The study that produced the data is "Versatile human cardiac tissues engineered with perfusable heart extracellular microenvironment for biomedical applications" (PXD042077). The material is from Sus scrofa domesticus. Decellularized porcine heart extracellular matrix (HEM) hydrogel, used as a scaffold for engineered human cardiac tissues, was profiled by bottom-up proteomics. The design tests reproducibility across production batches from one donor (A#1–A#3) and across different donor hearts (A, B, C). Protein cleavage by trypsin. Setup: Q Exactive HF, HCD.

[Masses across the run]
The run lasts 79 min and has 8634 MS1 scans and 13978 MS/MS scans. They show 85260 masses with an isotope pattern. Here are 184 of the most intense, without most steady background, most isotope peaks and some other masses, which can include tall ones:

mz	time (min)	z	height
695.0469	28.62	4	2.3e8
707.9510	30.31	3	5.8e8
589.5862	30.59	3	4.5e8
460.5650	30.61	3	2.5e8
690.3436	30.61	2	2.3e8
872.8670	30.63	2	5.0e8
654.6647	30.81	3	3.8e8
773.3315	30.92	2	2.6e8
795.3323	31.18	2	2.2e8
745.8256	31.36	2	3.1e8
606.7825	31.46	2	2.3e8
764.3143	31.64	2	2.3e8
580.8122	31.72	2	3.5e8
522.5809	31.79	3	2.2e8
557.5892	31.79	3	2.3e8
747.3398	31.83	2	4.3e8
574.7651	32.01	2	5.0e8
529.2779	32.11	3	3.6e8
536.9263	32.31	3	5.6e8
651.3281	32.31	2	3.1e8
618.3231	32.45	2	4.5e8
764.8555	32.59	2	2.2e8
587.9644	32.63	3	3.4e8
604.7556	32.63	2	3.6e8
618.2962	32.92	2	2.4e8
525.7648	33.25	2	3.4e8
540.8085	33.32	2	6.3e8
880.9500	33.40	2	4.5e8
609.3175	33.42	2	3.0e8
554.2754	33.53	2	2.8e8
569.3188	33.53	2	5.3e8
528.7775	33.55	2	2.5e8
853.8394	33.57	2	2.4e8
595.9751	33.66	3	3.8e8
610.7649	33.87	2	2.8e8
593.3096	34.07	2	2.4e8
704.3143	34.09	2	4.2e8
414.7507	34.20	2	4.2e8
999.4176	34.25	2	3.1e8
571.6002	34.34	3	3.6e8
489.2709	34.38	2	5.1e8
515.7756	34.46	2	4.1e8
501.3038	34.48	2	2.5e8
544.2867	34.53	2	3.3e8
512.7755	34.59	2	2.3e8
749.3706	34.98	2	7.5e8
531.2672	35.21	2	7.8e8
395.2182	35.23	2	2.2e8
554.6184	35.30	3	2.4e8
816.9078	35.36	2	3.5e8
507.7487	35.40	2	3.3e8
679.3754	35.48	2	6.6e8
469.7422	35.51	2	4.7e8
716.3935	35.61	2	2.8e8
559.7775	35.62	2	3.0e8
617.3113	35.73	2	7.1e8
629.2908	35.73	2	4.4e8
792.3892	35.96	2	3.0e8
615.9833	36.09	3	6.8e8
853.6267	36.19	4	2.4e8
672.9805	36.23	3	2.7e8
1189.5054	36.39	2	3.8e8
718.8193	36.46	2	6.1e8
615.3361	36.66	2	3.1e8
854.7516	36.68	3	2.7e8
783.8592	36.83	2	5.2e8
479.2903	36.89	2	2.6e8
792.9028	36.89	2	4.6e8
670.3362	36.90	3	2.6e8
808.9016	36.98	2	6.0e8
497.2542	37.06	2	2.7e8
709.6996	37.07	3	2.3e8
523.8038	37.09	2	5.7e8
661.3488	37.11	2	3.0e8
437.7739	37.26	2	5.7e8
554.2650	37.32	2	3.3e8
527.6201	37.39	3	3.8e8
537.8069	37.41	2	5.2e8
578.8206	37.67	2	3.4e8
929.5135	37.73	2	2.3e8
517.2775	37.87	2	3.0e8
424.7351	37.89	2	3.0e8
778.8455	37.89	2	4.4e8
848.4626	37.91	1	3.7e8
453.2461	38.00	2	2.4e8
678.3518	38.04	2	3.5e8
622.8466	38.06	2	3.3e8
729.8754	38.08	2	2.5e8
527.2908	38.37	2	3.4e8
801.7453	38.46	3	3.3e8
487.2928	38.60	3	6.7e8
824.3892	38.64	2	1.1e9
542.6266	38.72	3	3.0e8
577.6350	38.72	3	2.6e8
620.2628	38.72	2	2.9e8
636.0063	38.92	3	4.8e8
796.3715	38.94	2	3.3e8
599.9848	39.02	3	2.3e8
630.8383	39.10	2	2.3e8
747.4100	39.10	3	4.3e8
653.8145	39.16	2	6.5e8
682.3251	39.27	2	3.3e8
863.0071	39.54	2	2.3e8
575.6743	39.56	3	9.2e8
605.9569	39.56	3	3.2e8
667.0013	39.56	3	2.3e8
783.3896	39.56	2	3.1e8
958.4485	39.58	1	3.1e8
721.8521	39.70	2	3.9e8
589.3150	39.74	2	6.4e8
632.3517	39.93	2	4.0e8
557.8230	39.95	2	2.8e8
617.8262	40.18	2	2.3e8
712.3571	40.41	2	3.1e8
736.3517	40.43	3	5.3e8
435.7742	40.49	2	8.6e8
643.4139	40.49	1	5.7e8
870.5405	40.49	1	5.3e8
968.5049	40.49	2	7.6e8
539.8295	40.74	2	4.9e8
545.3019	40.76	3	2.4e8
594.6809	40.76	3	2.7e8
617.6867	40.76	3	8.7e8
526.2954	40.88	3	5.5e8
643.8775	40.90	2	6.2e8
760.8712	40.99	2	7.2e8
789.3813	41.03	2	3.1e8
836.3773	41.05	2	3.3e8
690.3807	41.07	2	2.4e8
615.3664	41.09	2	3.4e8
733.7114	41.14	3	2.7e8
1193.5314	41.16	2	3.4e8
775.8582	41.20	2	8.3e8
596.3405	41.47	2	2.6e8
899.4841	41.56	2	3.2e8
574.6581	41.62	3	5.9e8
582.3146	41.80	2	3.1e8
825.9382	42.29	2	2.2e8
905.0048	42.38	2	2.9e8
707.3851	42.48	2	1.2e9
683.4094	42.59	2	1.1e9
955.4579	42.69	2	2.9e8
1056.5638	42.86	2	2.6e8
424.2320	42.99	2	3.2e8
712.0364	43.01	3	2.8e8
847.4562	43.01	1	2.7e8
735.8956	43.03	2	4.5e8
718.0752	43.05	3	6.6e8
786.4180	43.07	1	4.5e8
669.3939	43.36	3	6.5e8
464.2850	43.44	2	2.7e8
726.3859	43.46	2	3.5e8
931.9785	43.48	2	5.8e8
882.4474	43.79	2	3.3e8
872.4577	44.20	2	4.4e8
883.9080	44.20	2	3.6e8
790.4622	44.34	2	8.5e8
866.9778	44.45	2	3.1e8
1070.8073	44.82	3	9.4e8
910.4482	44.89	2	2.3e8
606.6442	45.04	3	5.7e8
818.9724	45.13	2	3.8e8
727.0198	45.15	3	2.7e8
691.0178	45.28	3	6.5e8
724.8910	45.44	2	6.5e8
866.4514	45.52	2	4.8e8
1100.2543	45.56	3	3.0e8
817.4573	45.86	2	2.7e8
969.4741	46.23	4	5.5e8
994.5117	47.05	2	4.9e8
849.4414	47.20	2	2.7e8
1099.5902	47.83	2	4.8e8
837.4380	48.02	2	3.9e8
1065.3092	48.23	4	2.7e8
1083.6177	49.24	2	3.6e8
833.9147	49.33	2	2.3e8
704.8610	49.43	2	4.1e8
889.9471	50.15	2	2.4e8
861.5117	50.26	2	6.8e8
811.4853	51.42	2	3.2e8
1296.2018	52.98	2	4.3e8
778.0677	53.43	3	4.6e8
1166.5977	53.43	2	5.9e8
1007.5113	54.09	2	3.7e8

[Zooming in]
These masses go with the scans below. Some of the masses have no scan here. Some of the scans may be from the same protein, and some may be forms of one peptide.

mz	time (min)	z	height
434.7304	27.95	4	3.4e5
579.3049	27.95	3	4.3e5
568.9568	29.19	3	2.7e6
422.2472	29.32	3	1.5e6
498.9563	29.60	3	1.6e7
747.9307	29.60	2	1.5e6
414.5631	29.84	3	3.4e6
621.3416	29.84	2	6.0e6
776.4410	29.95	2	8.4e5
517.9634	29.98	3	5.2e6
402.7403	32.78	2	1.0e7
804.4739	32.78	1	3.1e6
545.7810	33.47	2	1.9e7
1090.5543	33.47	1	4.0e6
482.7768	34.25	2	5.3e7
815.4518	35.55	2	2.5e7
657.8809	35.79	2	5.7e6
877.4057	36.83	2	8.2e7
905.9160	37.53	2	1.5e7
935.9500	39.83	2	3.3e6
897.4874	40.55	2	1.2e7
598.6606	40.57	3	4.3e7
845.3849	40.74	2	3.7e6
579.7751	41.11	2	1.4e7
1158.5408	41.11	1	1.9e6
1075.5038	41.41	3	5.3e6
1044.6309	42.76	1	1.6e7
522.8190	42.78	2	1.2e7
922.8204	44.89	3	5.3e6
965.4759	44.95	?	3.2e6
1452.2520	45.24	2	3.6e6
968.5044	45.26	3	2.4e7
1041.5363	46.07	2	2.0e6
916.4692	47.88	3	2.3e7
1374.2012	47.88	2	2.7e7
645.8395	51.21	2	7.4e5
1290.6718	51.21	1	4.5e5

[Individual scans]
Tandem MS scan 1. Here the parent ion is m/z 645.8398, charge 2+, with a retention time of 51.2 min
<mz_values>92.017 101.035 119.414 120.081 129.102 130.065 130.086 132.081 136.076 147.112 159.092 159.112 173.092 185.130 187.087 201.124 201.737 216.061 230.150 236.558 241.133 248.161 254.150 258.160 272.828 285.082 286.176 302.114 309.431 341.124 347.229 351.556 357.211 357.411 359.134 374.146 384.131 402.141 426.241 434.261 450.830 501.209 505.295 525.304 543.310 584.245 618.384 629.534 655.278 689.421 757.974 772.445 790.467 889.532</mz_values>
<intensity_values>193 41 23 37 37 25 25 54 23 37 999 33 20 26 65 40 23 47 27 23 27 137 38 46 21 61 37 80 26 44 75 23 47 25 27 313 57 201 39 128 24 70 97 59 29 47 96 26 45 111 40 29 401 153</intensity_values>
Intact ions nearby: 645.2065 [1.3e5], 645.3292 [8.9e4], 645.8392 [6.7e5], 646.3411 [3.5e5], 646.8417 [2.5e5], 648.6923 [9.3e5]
Candidate: [+43.0058]-GDWVTALASVTK
Estimated confidence: 0.85
Next best: none
Identified fragments:
101.035	b1
129.102	y1-H2O
130.086	y1-NH3
147.112	y1
159.092	immonium W
173.092	internal TA
185.130	internal AL
201.124	internal VT
216.061	b2
230.150	y2-H2O
248.161	y2
286.176	internal TAL
302.114	internal DW
347.229	y3
357.211	internal TALA
374.146	a3
384.131	b3-H2O
402.141	b3
434.261	y4
501.209	b4
505.295	y5
584.245	b5-H2O
618.384	y6
655.278	b6-H2O
689.421	y7
790.467	y8
889.532	y9

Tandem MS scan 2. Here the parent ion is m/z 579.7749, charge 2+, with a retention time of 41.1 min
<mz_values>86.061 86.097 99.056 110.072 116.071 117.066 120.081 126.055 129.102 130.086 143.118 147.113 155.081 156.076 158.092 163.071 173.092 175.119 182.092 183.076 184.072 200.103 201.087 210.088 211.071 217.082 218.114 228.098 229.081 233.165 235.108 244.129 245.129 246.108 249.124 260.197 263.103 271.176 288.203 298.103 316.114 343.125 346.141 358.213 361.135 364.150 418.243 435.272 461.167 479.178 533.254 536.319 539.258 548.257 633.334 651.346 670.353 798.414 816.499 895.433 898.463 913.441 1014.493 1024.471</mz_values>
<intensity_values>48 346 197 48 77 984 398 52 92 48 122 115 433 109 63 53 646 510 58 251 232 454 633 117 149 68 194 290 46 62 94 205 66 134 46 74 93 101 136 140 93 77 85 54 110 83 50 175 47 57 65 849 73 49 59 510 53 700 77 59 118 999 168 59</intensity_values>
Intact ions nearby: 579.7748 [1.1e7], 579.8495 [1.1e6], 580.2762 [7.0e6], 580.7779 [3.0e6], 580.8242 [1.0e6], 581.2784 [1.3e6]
Candidate: [+57.0215]-STDFDTFLR
Estimated confidence: 0.85
Next best: none
Identified fragments:
86.097	immonium L/I
117.066	a1
120.081	immonium F
158.092	y1-NH3
175.119	y1
217.082	internal TD
218.114	a2
228.098	b2-H2O
235.108	internal DF-CO
246.108	b2
249.124	internal TF
263.103	internal DF
271.176	y2-NH3
288.203	y2
343.125	b3-H2O
346.141	internal TDF-H2O
361.135	b3
364.150	internal TDF
418.243	y3-NH3
435.272	y3
479.178	internal TDFD
536.319	y4
633.334	y5-H2O
651.346	y5
798.414	y6
895.433	y7-H2O
913.441	y7
1014.493	y8

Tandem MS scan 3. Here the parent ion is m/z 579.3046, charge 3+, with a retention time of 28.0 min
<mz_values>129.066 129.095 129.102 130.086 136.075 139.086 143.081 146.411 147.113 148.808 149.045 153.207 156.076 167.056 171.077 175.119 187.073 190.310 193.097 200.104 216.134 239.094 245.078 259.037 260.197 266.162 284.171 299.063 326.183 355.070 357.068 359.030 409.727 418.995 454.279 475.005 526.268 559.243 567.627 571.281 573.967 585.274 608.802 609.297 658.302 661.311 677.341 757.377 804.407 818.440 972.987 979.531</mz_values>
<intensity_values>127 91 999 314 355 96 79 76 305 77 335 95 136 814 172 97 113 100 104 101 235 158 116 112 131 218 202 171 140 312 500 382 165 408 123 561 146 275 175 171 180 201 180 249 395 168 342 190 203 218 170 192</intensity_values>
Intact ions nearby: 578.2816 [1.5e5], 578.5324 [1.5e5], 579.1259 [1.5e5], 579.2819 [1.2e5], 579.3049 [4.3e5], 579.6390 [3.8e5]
Candidate: KGEDEVVTSSHLAVHK
Estimated confidence: 0.99
Next best: none
Identified fragments:
129.102	y1-H2O
130.086	y1-NH3
147.113	y1
266.162	y2-H2O
284.171	y2
454.279	y4
559.243	b5
585.274	b11^2
658.302	b6
677.341	b13^2
757.377	b7
804.407	y15^2
979.531	y9

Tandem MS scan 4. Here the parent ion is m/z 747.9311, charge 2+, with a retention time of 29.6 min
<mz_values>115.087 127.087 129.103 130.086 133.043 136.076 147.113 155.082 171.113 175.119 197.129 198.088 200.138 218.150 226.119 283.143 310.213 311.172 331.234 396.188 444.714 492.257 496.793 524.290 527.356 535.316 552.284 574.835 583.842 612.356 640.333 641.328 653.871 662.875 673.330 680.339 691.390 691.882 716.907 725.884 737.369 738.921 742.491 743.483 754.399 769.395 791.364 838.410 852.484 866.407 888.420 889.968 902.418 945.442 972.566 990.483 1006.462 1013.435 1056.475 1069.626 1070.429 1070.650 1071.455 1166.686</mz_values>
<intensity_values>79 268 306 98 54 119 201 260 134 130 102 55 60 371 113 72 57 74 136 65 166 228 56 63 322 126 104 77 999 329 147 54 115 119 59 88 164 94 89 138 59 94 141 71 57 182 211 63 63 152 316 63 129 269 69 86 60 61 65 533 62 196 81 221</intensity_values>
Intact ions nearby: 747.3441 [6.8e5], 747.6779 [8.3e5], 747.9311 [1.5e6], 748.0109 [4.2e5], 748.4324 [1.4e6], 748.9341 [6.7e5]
Candidate: IGTGPPTESKPVIAK
Estimated confidence: 0.99
Next best: none
Identified fragments:
127.087	internal GP-CO
129.103	y1-H2O
130.086	y1-NH3
147.113	y1
155.082	internal GP
171.113	b2
197.129	internal PV
200.138	y2-H2O
218.150	y2
310.213	internal PVI
311.172	b4-H2O
331.234	y3
527.356	y5
535.316	y10^2
574.835	y11-H2O^2
583.842	y11^2
612.356	y12^2
640.333	internal PPTESK
653.871	y13-H2O^2
662.875	y13^2
691.390	y14^2
738.921	prec-H2O^2
742.491	y7
972.566	y9
1069.626	y10
1166.686	y11

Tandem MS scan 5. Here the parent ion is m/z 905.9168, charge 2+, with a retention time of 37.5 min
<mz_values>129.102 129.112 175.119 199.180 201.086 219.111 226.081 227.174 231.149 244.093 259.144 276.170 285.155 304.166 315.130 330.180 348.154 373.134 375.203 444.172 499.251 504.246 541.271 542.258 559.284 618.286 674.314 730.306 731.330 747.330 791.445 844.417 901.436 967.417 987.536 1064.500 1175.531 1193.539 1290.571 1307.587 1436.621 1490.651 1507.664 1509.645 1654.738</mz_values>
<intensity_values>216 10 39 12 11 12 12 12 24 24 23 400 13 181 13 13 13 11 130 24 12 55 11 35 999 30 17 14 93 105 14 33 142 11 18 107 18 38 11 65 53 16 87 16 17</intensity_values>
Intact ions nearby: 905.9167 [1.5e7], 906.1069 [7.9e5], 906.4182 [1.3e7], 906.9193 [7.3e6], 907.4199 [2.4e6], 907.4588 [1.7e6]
Candidate: [+57.0215]-VFAENEYGIGDPGETR
Estimated confidence: 0.85
Next best: none
Identified fragments:
129.102	a1
175.119	y1
201.086	internal AE
219.111	internal FA
226.081	internal EN-H2O
244.093	internal EN
276.170	y2
304.166	b2
315.130	internal AEN
348.154	internal FAE
373.134	internal ENE
375.203	b3
444.172	internal AENE
504.246	b4
541.271	y5-H2O
542.258	y5-NH3
559.284	y5
618.286	b5
674.314	y6
730.306	b6-NH3
731.330	y7
747.330	b6
844.417	y8
901.436	y9
967.417	b8
1064.500	y10
1175.531	y11-H2O
1193.539	y11
1290.571	y12-NH3
1307.587	y12
1436.621	y13
1490.651	y14-NH3
1507.664	y14
1654.738	y15

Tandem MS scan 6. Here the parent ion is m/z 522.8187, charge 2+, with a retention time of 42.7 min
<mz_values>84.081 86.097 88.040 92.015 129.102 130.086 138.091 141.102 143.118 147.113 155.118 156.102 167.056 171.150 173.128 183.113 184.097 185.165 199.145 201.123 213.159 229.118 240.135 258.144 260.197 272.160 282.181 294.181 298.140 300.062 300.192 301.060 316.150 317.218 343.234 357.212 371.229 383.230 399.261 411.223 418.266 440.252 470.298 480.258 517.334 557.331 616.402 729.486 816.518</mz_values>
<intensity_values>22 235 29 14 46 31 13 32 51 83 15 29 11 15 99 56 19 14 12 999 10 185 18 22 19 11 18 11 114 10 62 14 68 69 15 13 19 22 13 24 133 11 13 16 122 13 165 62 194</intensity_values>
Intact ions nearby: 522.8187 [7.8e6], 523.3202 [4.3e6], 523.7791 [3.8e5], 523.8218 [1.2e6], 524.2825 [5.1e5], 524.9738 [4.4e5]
Candidate: DLSLVVTGLK
Estimated confidence: 0.99
Next best: none
Identified fragments:
84.081	immonium K-NH3
86.097	immonium L/I
88.040	a1
129.102	y1-H2O
130.086	y1-NH3
147.113	y1
171.150	internal VV-CO
185.165	internal LV-CO
199.145	internal VV
201.123	a2
213.159	internal LV
229.118	b2
240.135	internal VTG-H2O
258.144	internal VTG
260.197	y2
272.160	internal TGL
298.140	b3-H2O
300.192	y3-NH3
316.150	b3
317.218	y3
357.212	internal VVTG
371.229	internal VTGL
399.261	internal SLVV
411.223	b4-H2O
418.266	y4
517.334	y5
616.402	y6
729.486	y7
816.518	y8

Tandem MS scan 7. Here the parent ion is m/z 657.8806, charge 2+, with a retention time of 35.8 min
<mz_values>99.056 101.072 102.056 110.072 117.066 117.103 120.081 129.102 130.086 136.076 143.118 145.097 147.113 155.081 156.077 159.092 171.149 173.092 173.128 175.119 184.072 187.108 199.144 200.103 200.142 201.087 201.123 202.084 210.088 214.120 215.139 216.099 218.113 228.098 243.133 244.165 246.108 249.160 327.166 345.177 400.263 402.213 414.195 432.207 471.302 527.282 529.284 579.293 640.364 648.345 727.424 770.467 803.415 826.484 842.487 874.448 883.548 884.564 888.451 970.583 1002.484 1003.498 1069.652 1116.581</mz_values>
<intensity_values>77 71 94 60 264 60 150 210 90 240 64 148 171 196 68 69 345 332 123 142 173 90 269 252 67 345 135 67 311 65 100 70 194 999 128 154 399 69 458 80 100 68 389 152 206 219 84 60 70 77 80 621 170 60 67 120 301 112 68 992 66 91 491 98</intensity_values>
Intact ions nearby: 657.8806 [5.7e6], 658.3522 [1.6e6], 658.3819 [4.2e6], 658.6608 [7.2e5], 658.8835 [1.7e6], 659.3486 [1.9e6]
Candidate: [+57.0215]-STVSLIWARPK
Estimated confidence: 0.70
Next best: none
Identified fragments:
117.066	a1
129.102	y1-H2O
130.086	y1-NH3
147.113	y1
159.092	immonium W
173.128	internal TV-CO
187.108	internal VS
201.123	internal TV
218.113	a2
228.098	b2-H2O
244.165	y2
246.108	b2
327.166	b3-H2O
345.177	b3
400.263	y3
414.195	b4-H2O
432.207	b4
471.302	y4
527.282	b5-H2O
640.364	b6-H2O
770.467	y6
883.548	y7
970.583	y8
1069.652	y9

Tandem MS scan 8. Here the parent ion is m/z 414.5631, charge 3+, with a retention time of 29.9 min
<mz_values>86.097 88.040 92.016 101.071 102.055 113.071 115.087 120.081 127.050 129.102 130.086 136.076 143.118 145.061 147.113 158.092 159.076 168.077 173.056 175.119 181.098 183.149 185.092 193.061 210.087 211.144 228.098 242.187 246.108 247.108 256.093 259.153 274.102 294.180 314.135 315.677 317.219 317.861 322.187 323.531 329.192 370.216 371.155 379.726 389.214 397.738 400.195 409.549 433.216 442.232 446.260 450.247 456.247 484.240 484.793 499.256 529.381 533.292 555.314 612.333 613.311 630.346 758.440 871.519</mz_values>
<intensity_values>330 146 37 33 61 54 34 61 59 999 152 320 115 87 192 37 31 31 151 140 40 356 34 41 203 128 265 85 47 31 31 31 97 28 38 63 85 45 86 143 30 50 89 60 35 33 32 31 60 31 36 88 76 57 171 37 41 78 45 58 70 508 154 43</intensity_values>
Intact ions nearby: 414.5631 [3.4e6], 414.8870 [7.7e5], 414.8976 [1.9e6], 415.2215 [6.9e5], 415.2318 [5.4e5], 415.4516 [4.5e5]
Candidate: DGTPLKPSEGIK
Estimated confidence: 0.99
Next best: none
Identified fragments:
86.097	immonium L/I
88.040	a1
102.055	immonium E
129.102	y1-H2O
130.086	y1-NH3
145.061	a2
147.113	y1
159.076	internal GT
173.056	b2
183.149	internal PL-CO
185.092	internal PS
211.144	internal PL
242.187	y2-H2O
246.108	a3
256.093	b3-H2O
274.102	b3
314.135	internal PSE
315.677	y6^2
317.219	y3
323.531	y9^3
371.155	b4
379.726	y7^2
442.232	internal KPSE
446.260	y4
456.247	a5
484.240	b5
484.793	y9^2
533.292	y5
555.314	y11-NH3^2
612.333	b6
630.346	y6
758.440	y7
871.519	y8

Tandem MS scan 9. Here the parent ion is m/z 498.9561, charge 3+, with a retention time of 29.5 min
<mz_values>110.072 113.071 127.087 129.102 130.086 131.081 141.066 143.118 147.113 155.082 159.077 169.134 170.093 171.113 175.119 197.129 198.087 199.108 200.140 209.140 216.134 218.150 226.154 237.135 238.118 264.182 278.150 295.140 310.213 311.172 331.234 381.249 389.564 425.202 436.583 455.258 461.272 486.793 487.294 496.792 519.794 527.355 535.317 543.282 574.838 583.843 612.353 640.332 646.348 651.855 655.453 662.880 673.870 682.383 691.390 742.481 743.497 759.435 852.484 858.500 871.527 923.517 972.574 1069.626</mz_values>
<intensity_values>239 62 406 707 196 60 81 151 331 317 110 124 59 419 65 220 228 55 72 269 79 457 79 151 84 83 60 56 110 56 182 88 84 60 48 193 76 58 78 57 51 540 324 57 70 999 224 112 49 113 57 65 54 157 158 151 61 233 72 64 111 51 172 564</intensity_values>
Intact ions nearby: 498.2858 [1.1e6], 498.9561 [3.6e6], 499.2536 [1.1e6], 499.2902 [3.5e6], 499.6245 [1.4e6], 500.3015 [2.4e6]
Same neutral mass as scan 4, at another charge and at about the same time. Recurring here: scan 4's y7, y9, y10, y10^2, y11^2, y12^2, y13^2 and y14^2.
Candidate: IGTGPPTESKPVIAK
Estimated confidence: 0.99
Next best: none
Identified fragments:
127.087	internal GP-CO
129.102	y1-H2O
130.086	y1-NH3
131.081	internal GT-CO
141.066	internal GT-H2O
143.118	a2
147.113	y1
155.082	internal GP
159.077	internal GT
169.134	internal PV-CO
171.113	b2
197.129	internal PV
199.108	internal PT
200.140	y2-H2O
216.134	internal SK
218.150	y2
226.154	internal KP
264.182	y5^2
310.213	internal PVI
311.172	b4-H2O
331.234	y3
381.249	internal PVIA
425.202	internal PPTE
486.793	y9^2
527.355	y5
535.317	y10^2
574.838	y11-H2O^2
583.843	y11^2
612.353	y12^2
640.332	internal PPTESK
655.453	y6
662.880	y13^2
682.383	y14-H2O^2
691.390	y14^2
742.481	y7
871.527	y8
972.574	y9
1069.626	y10

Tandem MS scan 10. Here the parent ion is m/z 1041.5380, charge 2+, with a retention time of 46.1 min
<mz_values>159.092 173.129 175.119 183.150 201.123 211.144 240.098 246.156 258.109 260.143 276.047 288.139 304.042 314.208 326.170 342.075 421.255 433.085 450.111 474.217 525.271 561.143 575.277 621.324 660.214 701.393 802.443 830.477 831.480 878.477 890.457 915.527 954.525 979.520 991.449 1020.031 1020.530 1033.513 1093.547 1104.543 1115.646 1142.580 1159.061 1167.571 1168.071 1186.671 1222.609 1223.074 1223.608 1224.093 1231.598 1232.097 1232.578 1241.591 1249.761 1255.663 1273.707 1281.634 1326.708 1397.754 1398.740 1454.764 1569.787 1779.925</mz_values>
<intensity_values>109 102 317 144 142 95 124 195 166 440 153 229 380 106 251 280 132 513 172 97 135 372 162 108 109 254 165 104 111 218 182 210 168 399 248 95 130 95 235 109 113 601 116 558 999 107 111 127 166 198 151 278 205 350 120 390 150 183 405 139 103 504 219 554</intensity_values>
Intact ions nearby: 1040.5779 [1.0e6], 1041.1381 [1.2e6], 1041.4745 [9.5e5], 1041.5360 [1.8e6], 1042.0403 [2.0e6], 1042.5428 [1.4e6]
Candidate: [+57.0215]-MVWSTFSATVLTPGATVTR
Estimated confidence: 0.70
Next best: none
Identified fragments:
159.092	immonium W
175.119	y1
260.143	a2
288.139	b2
474.217	b3
701.393	y7
802.443	y8
915.527	y9
1115.646	y11
1186.671	y12
1273.707	y13

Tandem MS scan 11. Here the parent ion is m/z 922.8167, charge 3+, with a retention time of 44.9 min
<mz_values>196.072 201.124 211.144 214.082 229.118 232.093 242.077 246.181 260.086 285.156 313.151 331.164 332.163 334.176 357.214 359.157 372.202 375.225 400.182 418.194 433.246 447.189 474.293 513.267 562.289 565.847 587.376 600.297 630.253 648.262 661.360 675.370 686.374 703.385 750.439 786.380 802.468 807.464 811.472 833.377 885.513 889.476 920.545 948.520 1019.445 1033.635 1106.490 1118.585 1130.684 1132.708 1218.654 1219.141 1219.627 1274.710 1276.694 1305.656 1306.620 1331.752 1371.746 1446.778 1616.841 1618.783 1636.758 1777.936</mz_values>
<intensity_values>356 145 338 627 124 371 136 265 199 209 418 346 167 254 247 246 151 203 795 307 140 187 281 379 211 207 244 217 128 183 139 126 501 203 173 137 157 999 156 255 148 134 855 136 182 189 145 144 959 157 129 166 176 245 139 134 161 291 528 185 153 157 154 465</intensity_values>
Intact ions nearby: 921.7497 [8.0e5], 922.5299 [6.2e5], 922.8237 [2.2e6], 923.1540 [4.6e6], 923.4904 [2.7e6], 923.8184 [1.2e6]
Candidate: [+57.0215]-SSVSLSWGKPAYDGGSPIIGYLVEVK
Estimated confidence: 0.75
Next best: none
Identified fragments:
201.124	internal SL
211.144	internal PI
214.082	b2-H2O
229.118	internal VE
232.093	b2
246.181	y2
313.151	b3-H2O
331.164	b3
332.163	internal PAY
334.176	internal IGY
357.214	y3-H2O
372.202	internal WGK
375.225	y3
400.182	b4-H2O
418.194	b4
433.246	internal GYLV
447.189	internal PAYD
474.293	y4
513.267	b5-H2O
565.847	y10^2
587.376	y5
600.297	b6-H2O
750.439	y6
786.380	b7-H2O
807.464	y7
889.476	y17^2
920.545	y8
1033.635	y9
1118.585	y21^2
1130.684	y10
1218.654	y23^2
1331.752	y13
1446.778	y14
1636.758	b16
1777.936	y17

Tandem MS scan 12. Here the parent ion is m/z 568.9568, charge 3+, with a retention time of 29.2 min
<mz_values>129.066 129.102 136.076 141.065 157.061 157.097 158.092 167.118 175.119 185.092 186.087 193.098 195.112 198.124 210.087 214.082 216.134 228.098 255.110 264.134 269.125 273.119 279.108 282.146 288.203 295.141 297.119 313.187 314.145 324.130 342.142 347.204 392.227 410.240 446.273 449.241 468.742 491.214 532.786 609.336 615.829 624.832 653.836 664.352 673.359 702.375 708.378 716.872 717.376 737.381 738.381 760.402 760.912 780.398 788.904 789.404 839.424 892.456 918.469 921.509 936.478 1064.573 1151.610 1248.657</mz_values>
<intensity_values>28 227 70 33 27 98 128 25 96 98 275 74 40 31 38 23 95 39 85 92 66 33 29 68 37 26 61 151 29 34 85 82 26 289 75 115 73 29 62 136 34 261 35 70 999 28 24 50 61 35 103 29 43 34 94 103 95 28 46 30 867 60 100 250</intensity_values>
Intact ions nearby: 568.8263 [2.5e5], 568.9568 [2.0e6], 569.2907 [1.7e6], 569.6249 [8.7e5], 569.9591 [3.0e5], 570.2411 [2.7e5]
Candidate: [+57.0215]-AGSSPPSKPTEYVTAR
Estimated confidence: 0.80
Next best: none
Identified fragments:
129.066	b1
136.076	immonium Y
157.097	internal SP-CO
158.092	a2
167.118	internal PP-CO
175.119	y1
185.092	internal SP
186.087	b2
195.112	internal PP
198.124	internal SK-H2O
216.134	internal SK
255.110	b3-H2O
264.134	internal SPP-H2O
273.119	b3
282.146	internal SPP
313.187	internal PSK
342.142	b4-H2O
347.204	y3
410.240	internal PPSK
446.273	y4
468.742	y8^2
491.214	internal PTEY
532.786	y9^2
609.336	y5
615.829	y11-H2O^2
624.832	y11^2
664.352	y12-H2O^2
673.359	y12^2
716.872	y13^2
717.376	y13^2 iso1
738.381	y6
780.398	y15-NH3^2
788.904	y15^2
789.404	y15^2 iso1
839.424	y7
918.469	y8-H2O
936.478	y8
1064.573	y9
1151.610	y10
1248.657	y11

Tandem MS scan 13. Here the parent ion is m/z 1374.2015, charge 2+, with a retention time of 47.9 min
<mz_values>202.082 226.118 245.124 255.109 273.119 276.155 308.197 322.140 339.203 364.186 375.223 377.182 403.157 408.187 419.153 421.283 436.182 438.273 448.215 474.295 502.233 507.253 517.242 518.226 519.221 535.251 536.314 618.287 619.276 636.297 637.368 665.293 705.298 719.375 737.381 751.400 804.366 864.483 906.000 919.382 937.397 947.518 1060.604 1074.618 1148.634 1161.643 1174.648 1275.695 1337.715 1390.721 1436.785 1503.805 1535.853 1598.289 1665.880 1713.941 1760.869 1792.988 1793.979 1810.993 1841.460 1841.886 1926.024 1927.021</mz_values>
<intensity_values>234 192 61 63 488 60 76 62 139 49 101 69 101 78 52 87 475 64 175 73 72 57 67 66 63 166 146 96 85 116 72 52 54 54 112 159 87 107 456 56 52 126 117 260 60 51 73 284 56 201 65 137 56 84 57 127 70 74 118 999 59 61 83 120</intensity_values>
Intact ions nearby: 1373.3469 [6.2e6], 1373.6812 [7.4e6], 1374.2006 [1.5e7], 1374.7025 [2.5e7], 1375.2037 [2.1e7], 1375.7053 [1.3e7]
Candidate: NSAYVTWDPPIIDGGSPIINYVVEK
Estimated confidence: 0.99
Next best: none
Identified fragments:
202.082	b2
245.124	a3
255.109	b3-H2O
273.119	b3
276.155	y2
308.197	internal PPI
322.140	internal SAY
364.186	internal YVT
375.223	y3
377.182	internal NYV
408.187	a4
419.153	b4-NH3
421.283	internal PPII
436.182	b4
438.273	internal PIIN
474.295	y4
502.233	internal VTWD
507.253	a5
517.242	b5-H2O
518.226	b5-NH3
535.251	b5
618.287	b6-H2O
619.276	b6-NH3
636.297	b6
751.400	y6
804.366	b7-H2O
864.483	y7
906.000	y17^2
937.397	b8
1074.618	y9
1161.643	y10
1275.695	y12
1390.721	y13
1503.805	y14
1713.941	y16
1792.988	y17-H2O
1793.979	y17-NH3
1810.993	y17
1926.024	y18
1927.021	y18 iso1

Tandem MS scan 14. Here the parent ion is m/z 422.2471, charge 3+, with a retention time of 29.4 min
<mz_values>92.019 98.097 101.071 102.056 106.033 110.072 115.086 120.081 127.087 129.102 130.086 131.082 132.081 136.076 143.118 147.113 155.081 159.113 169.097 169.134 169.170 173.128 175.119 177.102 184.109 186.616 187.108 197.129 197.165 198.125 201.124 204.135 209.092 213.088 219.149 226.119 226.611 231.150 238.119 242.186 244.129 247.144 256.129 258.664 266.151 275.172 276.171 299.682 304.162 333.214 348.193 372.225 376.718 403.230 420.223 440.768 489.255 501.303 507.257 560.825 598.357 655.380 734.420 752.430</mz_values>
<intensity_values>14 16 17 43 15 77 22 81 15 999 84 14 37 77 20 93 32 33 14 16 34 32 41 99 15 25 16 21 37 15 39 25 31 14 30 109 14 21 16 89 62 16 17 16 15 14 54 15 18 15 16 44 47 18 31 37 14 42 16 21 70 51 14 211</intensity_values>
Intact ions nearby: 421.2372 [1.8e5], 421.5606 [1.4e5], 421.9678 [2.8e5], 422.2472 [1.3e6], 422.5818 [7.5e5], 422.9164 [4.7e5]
Candidate: [+57.0215]-VLDKPGPPASVK
Estimated confidence: 0.70
Next best: none
Identified fragments:
127.087	internal PG-CO
129.102	a1
130.086	y1-NH3
147.113	y1
155.081	internal PG
159.113	internal SV-CO
169.097	internal PA
187.108	internal SV
238.119	internal PAS-H2O
242.186	a2
244.129	internal DK
256.129	internal PAS
266.151	internal PPA
299.682	y6^2
333.214	y3
376.718	y8^2
420.223	internal PGPPA
440.768	y9^2
501.303	y5
507.257	internal PGPPAS
598.357	y6
655.380	y7
734.420	y8-H2O
752.430	y8

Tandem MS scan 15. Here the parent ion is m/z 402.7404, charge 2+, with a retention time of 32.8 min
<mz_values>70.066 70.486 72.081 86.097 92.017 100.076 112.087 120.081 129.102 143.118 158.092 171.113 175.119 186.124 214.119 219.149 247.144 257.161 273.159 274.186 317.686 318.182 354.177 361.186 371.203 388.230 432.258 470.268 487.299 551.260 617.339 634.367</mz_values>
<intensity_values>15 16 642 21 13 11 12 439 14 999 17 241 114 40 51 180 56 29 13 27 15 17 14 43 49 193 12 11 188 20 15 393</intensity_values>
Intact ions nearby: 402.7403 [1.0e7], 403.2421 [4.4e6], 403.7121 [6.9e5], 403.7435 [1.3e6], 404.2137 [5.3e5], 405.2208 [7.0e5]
Candidate: AVFVNVR
Estimated confidence: 0.99
Next best: none
Identified fragments:
72.081	immonium V
112.087	immonium R-NH3
120.081	immonium F
143.118	a2
158.092	y1-NH3
171.113	b2
175.119	y1
186.124	internal VN-CO
214.119	internal VN
219.149	internal VF-CO
247.144	internal VF
257.161	y2-NH3
274.186	y2
317.686	y5^2
318.182	b3
361.186	internal FVN
371.203	y3-NH3
388.230	y3
470.268	y4-NH3
487.299	y4
617.339	y5-NH3
634.367	y5

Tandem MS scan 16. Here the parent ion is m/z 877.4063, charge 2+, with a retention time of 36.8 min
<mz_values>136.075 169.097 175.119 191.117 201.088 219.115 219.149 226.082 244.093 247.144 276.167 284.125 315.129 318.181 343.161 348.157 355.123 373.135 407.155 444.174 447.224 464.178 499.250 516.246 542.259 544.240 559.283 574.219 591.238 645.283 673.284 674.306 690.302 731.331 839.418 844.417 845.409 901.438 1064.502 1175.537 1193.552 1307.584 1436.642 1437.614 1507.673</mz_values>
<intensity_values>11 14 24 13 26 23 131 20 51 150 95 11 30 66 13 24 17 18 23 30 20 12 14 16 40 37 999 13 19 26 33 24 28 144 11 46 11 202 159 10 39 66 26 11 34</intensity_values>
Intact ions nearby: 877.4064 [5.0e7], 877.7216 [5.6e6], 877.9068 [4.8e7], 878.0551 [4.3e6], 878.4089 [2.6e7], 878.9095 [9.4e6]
Relative to scan 5, the neutral mass is about 57.02 Da lighter. Recurring here: scan 5's y6, y7, y8, y9, y10, y11, y12 and y14. Shifted by that mass: that scan's b2 to 247.144, b3 to 318.181, b4 to 447.224, b6 to 690.302.
Candidate: VFAENEYGIGDPGETR
Estimated confidence: 0.99
Next best: none
Identified fragments:
136.075	immonium Y
175.119	y1
201.088	internal AE
219.149	a2
226.082	internal EN-H2O
244.093	internal EN
247.144	b2
276.167	y2
284.125	internal PGE
315.129	internal AEN
318.181	b3
343.161	internal GIGD
348.157	internal FAE
355.123	internal ENE-H2O
373.135	internal ENE
407.155	internal NEY
444.174	internal AENE
447.224	b4
464.178	internal NEYG
542.259	y5-NH3
544.240	b5-NH3
559.283	y5
673.284	b6-NH3
674.306	y6
690.302	b6
731.331	y7
844.417	y8
901.438	y9
1064.502	y10
1175.537	y11-H2O
1193.552	y11
1307.584	y12
1507.673	y14

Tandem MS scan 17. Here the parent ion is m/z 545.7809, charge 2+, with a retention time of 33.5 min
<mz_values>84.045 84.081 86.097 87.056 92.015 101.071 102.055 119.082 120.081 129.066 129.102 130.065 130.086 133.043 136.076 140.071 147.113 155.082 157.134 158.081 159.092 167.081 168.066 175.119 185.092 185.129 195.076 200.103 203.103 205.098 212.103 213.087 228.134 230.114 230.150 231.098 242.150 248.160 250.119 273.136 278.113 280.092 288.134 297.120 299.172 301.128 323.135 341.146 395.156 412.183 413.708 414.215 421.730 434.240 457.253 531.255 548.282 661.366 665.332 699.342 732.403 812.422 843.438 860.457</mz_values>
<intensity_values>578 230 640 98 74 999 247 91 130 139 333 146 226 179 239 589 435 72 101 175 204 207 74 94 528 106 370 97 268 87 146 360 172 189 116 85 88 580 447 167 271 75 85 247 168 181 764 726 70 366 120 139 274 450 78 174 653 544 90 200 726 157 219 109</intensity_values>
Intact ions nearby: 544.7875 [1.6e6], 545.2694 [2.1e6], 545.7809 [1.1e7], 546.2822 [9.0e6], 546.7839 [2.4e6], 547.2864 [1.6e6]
Candidate: ETQALNWTK
Estimated confidence: 0.99
Next best: none
Identified fragments:
84.045	immonium E-H2O
84.081	immonium K-NH3
86.097	immonium L/I
87.056	immonium N
101.071	immonium Q
102.055	a1
129.102	y1-H2O
130.086	y1-NH3
147.113	y1
157.134	internal AL-CO
159.092	immonium W
185.129	internal AL
200.103	internal QA
203.103	a2
212.103	internal TQ-H2O
213.087	b2-H2O
228.134	internal LN
230.114	internal TQ
230.150	y2-H2O
231.098	b2
248.160	y2
273.136	internal NW-CO
288.134	internal WT
299.172	internal ALN
301.128	internal NW
341.146	b3-H2O
412.183	b4-H2O
414.215	internal LNW
421.730	y7-H2O^2
434.240	y3
531.255	y4-NH3
548.282	y4
661.366	y5
732.403	y6
843.438	y7-NH3
860.457	y7

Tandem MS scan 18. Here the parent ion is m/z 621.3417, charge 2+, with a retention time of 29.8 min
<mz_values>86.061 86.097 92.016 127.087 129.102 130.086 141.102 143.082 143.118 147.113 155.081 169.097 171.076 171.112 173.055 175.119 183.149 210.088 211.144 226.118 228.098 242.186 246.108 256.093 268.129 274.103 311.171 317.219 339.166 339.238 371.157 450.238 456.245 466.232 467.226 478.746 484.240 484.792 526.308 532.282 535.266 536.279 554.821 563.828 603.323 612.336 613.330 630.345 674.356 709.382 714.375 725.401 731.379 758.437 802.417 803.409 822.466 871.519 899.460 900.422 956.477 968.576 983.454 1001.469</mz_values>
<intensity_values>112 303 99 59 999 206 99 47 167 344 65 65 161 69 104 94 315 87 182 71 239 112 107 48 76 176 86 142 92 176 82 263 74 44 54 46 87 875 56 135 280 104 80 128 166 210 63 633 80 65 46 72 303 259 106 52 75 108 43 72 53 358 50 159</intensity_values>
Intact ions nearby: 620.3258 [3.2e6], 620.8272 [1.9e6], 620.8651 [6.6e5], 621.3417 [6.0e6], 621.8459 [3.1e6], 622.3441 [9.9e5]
The same neutral mass as scan 8, in a different charge state and at about the same time. Shared peaks include that scan's b5, b6, y1, y3, y6, y7, y8 and y9^2.
Candidate: DGTPLKPSEGIK
Estimated confidence: 0.99
Next best: none
Identified fragments:
86.097	immonium L/I
129.102	y1-H2O
130.086	y1-NH3
143.118	internal GI-CO
147.113	y1
171.112	internal GI
173.055	b2
183.149	internal PL-CO
211.144	internal PL
242.186	y2-H2O
246.108	a3
256.093	b3-H2O
274.103	b3
317.219	y3
339.238	internal PLK
371.157	b4
456.245	a5
466.232	b5-H2O
484.240	b5
484.792	y9^2
526.308	y10-H2O^2
554.821	y11-H2O^2
563.828	y11^2
612.336	b6
630.345	y6
709.382	b7
758.437	y7
871.519	y8
968.576	y9

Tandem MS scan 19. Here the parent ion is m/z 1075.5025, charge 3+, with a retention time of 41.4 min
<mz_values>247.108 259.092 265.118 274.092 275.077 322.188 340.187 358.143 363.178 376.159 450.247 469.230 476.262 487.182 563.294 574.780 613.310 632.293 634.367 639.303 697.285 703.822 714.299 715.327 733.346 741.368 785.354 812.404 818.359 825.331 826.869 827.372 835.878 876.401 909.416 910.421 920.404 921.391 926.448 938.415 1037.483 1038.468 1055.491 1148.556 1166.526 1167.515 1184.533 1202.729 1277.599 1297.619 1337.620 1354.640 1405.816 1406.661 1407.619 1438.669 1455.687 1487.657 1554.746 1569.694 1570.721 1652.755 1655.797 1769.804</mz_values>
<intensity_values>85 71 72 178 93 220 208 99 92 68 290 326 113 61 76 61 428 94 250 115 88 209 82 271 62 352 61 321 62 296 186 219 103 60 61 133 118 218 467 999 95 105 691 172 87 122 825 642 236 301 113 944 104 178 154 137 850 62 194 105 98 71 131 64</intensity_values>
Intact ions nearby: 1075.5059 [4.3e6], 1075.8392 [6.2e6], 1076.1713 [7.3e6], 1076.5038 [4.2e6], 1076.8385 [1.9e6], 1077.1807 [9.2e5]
Candidate: C[+57.0215]NTSPHQIPLEEYTVTGLEENAQYQFR
Estimated confidence: 0.99
Next best: none
Identified fragments:
247.108	internal YT-H2O
259.092	internal EE
265.118	internal YT
322.188	y2
340.187	internal PLE
363.178	internal PHQ
450.247	y3
469.230	internal PLEE
476.262	internal PHQI
574.780	b10^2
613.310	y4
632.293	internal PLEEY
639.303	b11^2
703.822	b12^2
733.346	internal PLEEYT
741.368	y5
785.354	b13^2
812.404	y6
825.331	b7
826.869	b14-H2O^2
827.372	b14-NH3^2
835.878	b14^2
876.401	b15-H2O^2
909.416	y7-NH3
910.421	a8
920.404	b8-H2O
921.391	b8-NH3
926.448	y7
938.415	b8
1037.483	y8-H2O
1038.468	y8-NH3
1055.491	y8
1148.556	b10
1166.526	y9-H2O
1167.515	y9-NH3
1184.533	y9
1277.599	b11
1297.619	y10
1337.620	y11-NH3
1354.640	y11
1438.669	y12-NH3
1455.687	y12
1554.746	y13
1569.694	b13
1655.797	y14
1769.804	b15

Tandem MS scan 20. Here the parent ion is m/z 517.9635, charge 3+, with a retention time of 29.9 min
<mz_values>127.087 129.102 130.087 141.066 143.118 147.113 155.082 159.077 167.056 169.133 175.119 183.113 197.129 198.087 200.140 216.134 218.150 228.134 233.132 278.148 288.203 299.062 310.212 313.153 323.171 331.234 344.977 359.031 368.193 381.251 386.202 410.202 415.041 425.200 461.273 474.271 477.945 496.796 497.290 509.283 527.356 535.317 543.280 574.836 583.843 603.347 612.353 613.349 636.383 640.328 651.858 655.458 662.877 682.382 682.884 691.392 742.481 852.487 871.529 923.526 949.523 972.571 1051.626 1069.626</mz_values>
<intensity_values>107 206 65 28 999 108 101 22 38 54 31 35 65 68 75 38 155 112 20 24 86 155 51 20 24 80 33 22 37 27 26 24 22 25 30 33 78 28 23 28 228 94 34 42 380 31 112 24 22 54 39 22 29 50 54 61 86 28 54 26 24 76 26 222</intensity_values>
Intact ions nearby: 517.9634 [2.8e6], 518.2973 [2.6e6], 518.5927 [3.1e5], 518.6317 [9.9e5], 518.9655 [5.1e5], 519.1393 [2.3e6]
Against scan 4, this peptide measures about 57.02 Da heavier. Recurring here: scan 4's y7, y9, y10, y10^2, y11^2, y12^2, y13^2 and y14^2. Moved by the same mass: that scan's b2 to 228.134.
Candidate: [+57.0215]-IGTGPPTESKPVIAK
Estimated confidence: 0.85
Next best: none
Identified fragments:
127.087	internal GP-CO
129.102	y1-H2O
130.087	y1-NH3
141.066	internal GT-H2O
143.118	a1
147.113	y1
155.082	internal GP
159.077	internal GT
169.133	internal PV-CO
197.129	internal PV
200.140	a2
216.134	internal SK
218.150	y2
228.134	b2
310.212	internal PVI
313.153	internal GTGP
331.234	y3
368.193	b4-H2O
381.251	internal PVIA
386.202	b4
425.200	internal PPTE
527.356	y5
535.317	y10^2
543.280	internal PTESK
574.836	y11-H2O^2
583.843	y11^2
603.347	y12-H2O^2
612.353	y12^2
640.328	internal PPTESK
662.877	y13^2
682.382	y14-H2O^2
682.884	y14-H2O^2 iso1
691.392	y14^2
742.481	y7
871.529	y8
972.571	y9
1069.626	y10

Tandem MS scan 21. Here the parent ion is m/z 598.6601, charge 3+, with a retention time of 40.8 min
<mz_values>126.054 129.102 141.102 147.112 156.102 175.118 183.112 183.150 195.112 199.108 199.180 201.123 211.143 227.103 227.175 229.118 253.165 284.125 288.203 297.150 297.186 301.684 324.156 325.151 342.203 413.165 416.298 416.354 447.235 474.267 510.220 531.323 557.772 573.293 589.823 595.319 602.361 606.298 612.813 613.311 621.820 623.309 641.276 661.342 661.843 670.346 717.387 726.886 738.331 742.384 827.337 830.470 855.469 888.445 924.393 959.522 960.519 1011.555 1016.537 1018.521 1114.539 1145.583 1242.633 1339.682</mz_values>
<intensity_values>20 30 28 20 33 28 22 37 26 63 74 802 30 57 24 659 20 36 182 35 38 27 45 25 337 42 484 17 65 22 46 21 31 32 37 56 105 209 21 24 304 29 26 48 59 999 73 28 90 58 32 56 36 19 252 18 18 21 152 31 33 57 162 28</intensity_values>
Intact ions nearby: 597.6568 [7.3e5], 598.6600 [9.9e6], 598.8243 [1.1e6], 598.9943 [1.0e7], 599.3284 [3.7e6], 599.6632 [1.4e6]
Candidate: DILIPPEGELDADLRK
Estimated confidence: 0.99
Next best: none
Identified fragments:
129.102	y1-H2O
147.112	y1
183.150	internal IP-CO
195.112	internal PP
199.108	internal PE-CO
199.180	internal IL-CO
201.123	a2
211.143	internal IP
227.103	internal PE
227.175	internal IL
229.118	b2
284.125	internal PEG
301.684	y5^2
324.156	internal PPE
342.203	b3
413.165	internal PEGE
416.298	y3
510.220	internal PPEGE
531.323	y4
573.293	y10^2
602.361	y5
612.813	y11-H2O^2
613.311	y11-NH3^2
621.820	y11^2
641.276	internal PEGELD
661.342	y12-H2O^2
661.843	y12-H2O^2 iso1
670.346	y12^2
717.387	y6
726.886	y13^2
830.470	y7
959.522	y8
960.519	y8 iso1
1016.537	y9
1145.583	y10
1242.633	y11
1339.682	y12

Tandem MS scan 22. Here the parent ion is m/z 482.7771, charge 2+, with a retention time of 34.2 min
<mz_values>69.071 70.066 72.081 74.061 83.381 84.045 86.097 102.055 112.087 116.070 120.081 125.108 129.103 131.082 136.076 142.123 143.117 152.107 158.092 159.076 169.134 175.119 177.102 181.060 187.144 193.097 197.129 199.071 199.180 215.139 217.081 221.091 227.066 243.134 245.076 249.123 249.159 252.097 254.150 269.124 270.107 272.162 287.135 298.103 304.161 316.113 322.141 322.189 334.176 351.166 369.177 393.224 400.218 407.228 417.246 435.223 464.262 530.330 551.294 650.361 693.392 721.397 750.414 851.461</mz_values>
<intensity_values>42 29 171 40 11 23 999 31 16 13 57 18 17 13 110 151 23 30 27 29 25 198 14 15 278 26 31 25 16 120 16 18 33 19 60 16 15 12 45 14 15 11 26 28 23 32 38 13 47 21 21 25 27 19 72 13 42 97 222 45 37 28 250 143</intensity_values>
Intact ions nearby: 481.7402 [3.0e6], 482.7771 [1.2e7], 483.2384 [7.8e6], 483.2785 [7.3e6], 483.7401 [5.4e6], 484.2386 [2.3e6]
Candidate: ITGYIIER
Estimated confidence: 0.50
Next best: ITGYLIER, probability 0.50
Identified fragments (best match):
74.061	immonium T
84.045	immonium E-H2O
86.097	immonium L/I
102.055	immonium E
112.087	immonium R-NH3
131.082	internal TG-CO
136.076	immonium Y
158.092	y1-NH3
159.076	internal TG
175.119	y1
187.144	a2
193.097	internal GY-CO
197.129	b2-H2O
215.139	b2
221.091	internal GY
243.134	internal IE
254.150	b3-H2O
272.162	b3
287.135	y2-NH3
304.161	y2
322.141	internal TGY
334.176	internal GYI
400.218	y3-NH3
407.228	a4
417.246	y3
435.223	b4
530.330	y4
693.392	y5
750.414	y6
851.461	y7

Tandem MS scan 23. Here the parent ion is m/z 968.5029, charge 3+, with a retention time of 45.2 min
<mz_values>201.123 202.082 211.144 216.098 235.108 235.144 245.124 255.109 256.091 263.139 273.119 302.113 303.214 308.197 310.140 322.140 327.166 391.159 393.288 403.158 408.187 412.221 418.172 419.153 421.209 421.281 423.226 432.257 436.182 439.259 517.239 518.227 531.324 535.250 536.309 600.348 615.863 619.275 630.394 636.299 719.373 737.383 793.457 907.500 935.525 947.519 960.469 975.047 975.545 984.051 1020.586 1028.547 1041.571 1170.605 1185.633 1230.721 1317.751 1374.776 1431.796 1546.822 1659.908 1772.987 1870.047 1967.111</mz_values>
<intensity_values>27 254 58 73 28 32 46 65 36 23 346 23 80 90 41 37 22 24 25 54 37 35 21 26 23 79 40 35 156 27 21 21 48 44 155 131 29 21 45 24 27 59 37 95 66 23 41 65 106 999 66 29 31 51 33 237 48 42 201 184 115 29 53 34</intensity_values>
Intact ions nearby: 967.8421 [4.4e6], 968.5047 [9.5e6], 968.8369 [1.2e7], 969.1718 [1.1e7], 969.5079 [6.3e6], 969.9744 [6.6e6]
Compared with scan 13, this peptide measures about 156.10 Da heavier. Shared peaks include scan 13's b2, b3, b4, b5 and b6. Moved by the same mass: that scan's y2 to 432.257 (y3 here), y3 to 531.324 (y4 here), y4 to 630.394 (y5 here), y6 to 907.500 (y7 here), y7 to 1020.586 (y8 here).
Candidate: NSAYVTWDPPIIDGGSPIINYVVEKR
Estimated confidence: 0.99
Next best: none
Identified fragments:
201.123	internal VT
202.082	b2
211.144	internal PI
235.108	internal AY
235.144	internal YV-CO
245.124	a3
255.109	b3-H2O
256.091	b3-NH3
263.139	internal YV
273.119	b3
302.113	internal WD
303.214	y2
308.197	internal PPI
310.140	internal DPP
322.140	internal SAY
403.158	internal TWD
408.187	a4
418.172	b4-H2O
419.153	b4-NH3
421.209	internal SAYV
421.281	internal PPII
423.226	internal DPPI
432.257	y3
436.182	b4
439.259	internal PIID
517.239	b5-H2O
518.227	b5-NH3
531.324	y4
535.250	b5
536.309	internal PPIID
615.863	y10^2
619.275	b6-NH3
630.394	y5
636.299	b6
793.457	y6
907.500	y7
935.525	y17^2
975.047	y18-H2O^2
975.545	y18-NH3^2
984.051	y18^2
1020.586	y8
1041.571	y19^2
1230.721	y10
1317.751	y11
1374.776	y12
1431.796	y13
1546.822	y14
1659.908	y15
1772.987	y16
1870.047	y17
1967.111	y18

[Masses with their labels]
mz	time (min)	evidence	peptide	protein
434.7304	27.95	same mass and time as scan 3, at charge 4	KGEDEVVTSSHLAVHK	Titin (A0A8D0P1X1)
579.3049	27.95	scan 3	KGEDEVVTSSHLAVHK	Titin (A0A8D0P1X1)
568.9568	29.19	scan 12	[+57.0215]-AGSSPPSKPTEYVTAR (uncertain)	Titin (A0A8D0P1X1), if the peptide is right
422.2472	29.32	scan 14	[+57.0215]-VLDKPGPPASVK (uncertain)	Titin (A0A8D0P1X1), if the peptide is right
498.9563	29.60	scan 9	IGTGPPTESKPVIAK	Titin (A0A8D0P1X1)
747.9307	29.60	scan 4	IGTGPPTESKPVIAK	Titin (A0A8D0P1X1)
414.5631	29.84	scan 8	DGTPLKPSEGIK	Titin (A0A8D0P1X1)
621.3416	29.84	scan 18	DGTPLKPSEGIK	Titin (A0A8D0P1X1)
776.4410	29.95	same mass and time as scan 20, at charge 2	[+57.0215]-IGTGPPTESKPVIAK	Titin (A0A8D0P1X1)
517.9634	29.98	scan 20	[+57.0215]-IGTGPPTESKPVIAK	Titin (A0A8D0P1X1)
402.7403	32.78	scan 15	AVFVNVR	Titin (A0A8D0P1X1)
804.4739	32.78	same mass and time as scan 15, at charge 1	AVFVNVR	Titin (A0A8D0P1X1)
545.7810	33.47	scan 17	ETQALNWTK	Titin (A0A8D0P1X1)
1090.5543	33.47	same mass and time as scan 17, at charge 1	ETQALNWTK	Titin (A0A8D0P1X1)
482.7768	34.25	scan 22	ITGYIIER (I or L uncertain)	Titin (A0A8D0P1X1)
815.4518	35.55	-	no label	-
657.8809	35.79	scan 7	[+57.0215]-STVSLIWARPK (uncertain)	Titin (A0A8D0P1X1), if the peptide is right
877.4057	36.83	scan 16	VFAENEYGIGDPGETR	Titin (A0A8D0P1X1)
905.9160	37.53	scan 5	[+57.0215]-VFAENEYGIGDPGETR	Titin (A0A8D0P1X1)
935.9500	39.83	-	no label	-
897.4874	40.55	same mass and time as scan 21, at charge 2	DILIPPEGELDADLRK	Titin (A0A8D0P1X1)
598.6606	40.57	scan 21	DILIPPEGELDADLRK	Titin (A0A8D0P1X1)
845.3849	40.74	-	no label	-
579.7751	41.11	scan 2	[+57.0215]-STDFDTFLR	Titin (A0A8D0P1X1)
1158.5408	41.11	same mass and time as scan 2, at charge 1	[+57.0215]-STDFDTFLR	Titin (A0A8D0P1X1)
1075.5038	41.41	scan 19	C[+57.0215]NTSPHQIPLEEYTVTGLEENAQYQFR	Titin (A0A8D0P1X1)
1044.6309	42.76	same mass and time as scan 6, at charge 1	DLSLVVTGLK	Titin (A0A8D0P1X1)
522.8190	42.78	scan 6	DLSLVVTGLK	Titin (A0A8D0P1X1)
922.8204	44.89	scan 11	[+57.0215]-SSVSLSWGKPAYDGGSPIIGYLVEVK (uncertain)	Titin (A0A8D0P1X1), if the peptide is right
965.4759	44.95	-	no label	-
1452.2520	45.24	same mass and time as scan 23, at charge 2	NSAYVTWDPPIIDGGSPIINYVVEKR	Titin (A0A8D0P1X1)
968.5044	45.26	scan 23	NSAYVTWDPPIIDGGSPIINYVVEKR	Titin (A0A8D0P1X1)
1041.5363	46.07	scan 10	[+57.0215]-MVWSTFSATVLTPGATVTR (uncertain)	Titin (A0A8D0P1X1), if the peptide is right
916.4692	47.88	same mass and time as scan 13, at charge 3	NSAYVTWDPPIIDGGSPIINYVVEK	Titin (A0A8D0P1X1)
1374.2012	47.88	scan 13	NSAYVTWDPPIIDGGSPIINYVVEK	Titin (A0A8D0P1X1)
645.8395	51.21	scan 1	[+43.0058]-GDWVTALASVTK	Titin (A0A8D0P1X1)
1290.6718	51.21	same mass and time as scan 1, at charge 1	[+43.0058]-GDWVTALASVTK	Titin (A0A8D0P1X1)

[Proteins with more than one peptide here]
- Scans 1, 2, 3, 4, 5, 6, 8, 9, 13, 15, 16, 17, 18, 19, 20, 21, 22 and 23: 14 peptides of Titin (A0A8D0P1X1). These scans cover residues 11984-11998, 12296-12302, 12463-12472, 12542-12557, 12645-12656, 12731-12738, 12847-12873, 12940-12951, 13136-13144, 13294-13309, 13352-13360, 13409-13434 and 13468-13483 of its 27034 residues. Scans 7, 10, 11, 12 and 14 may belong here too.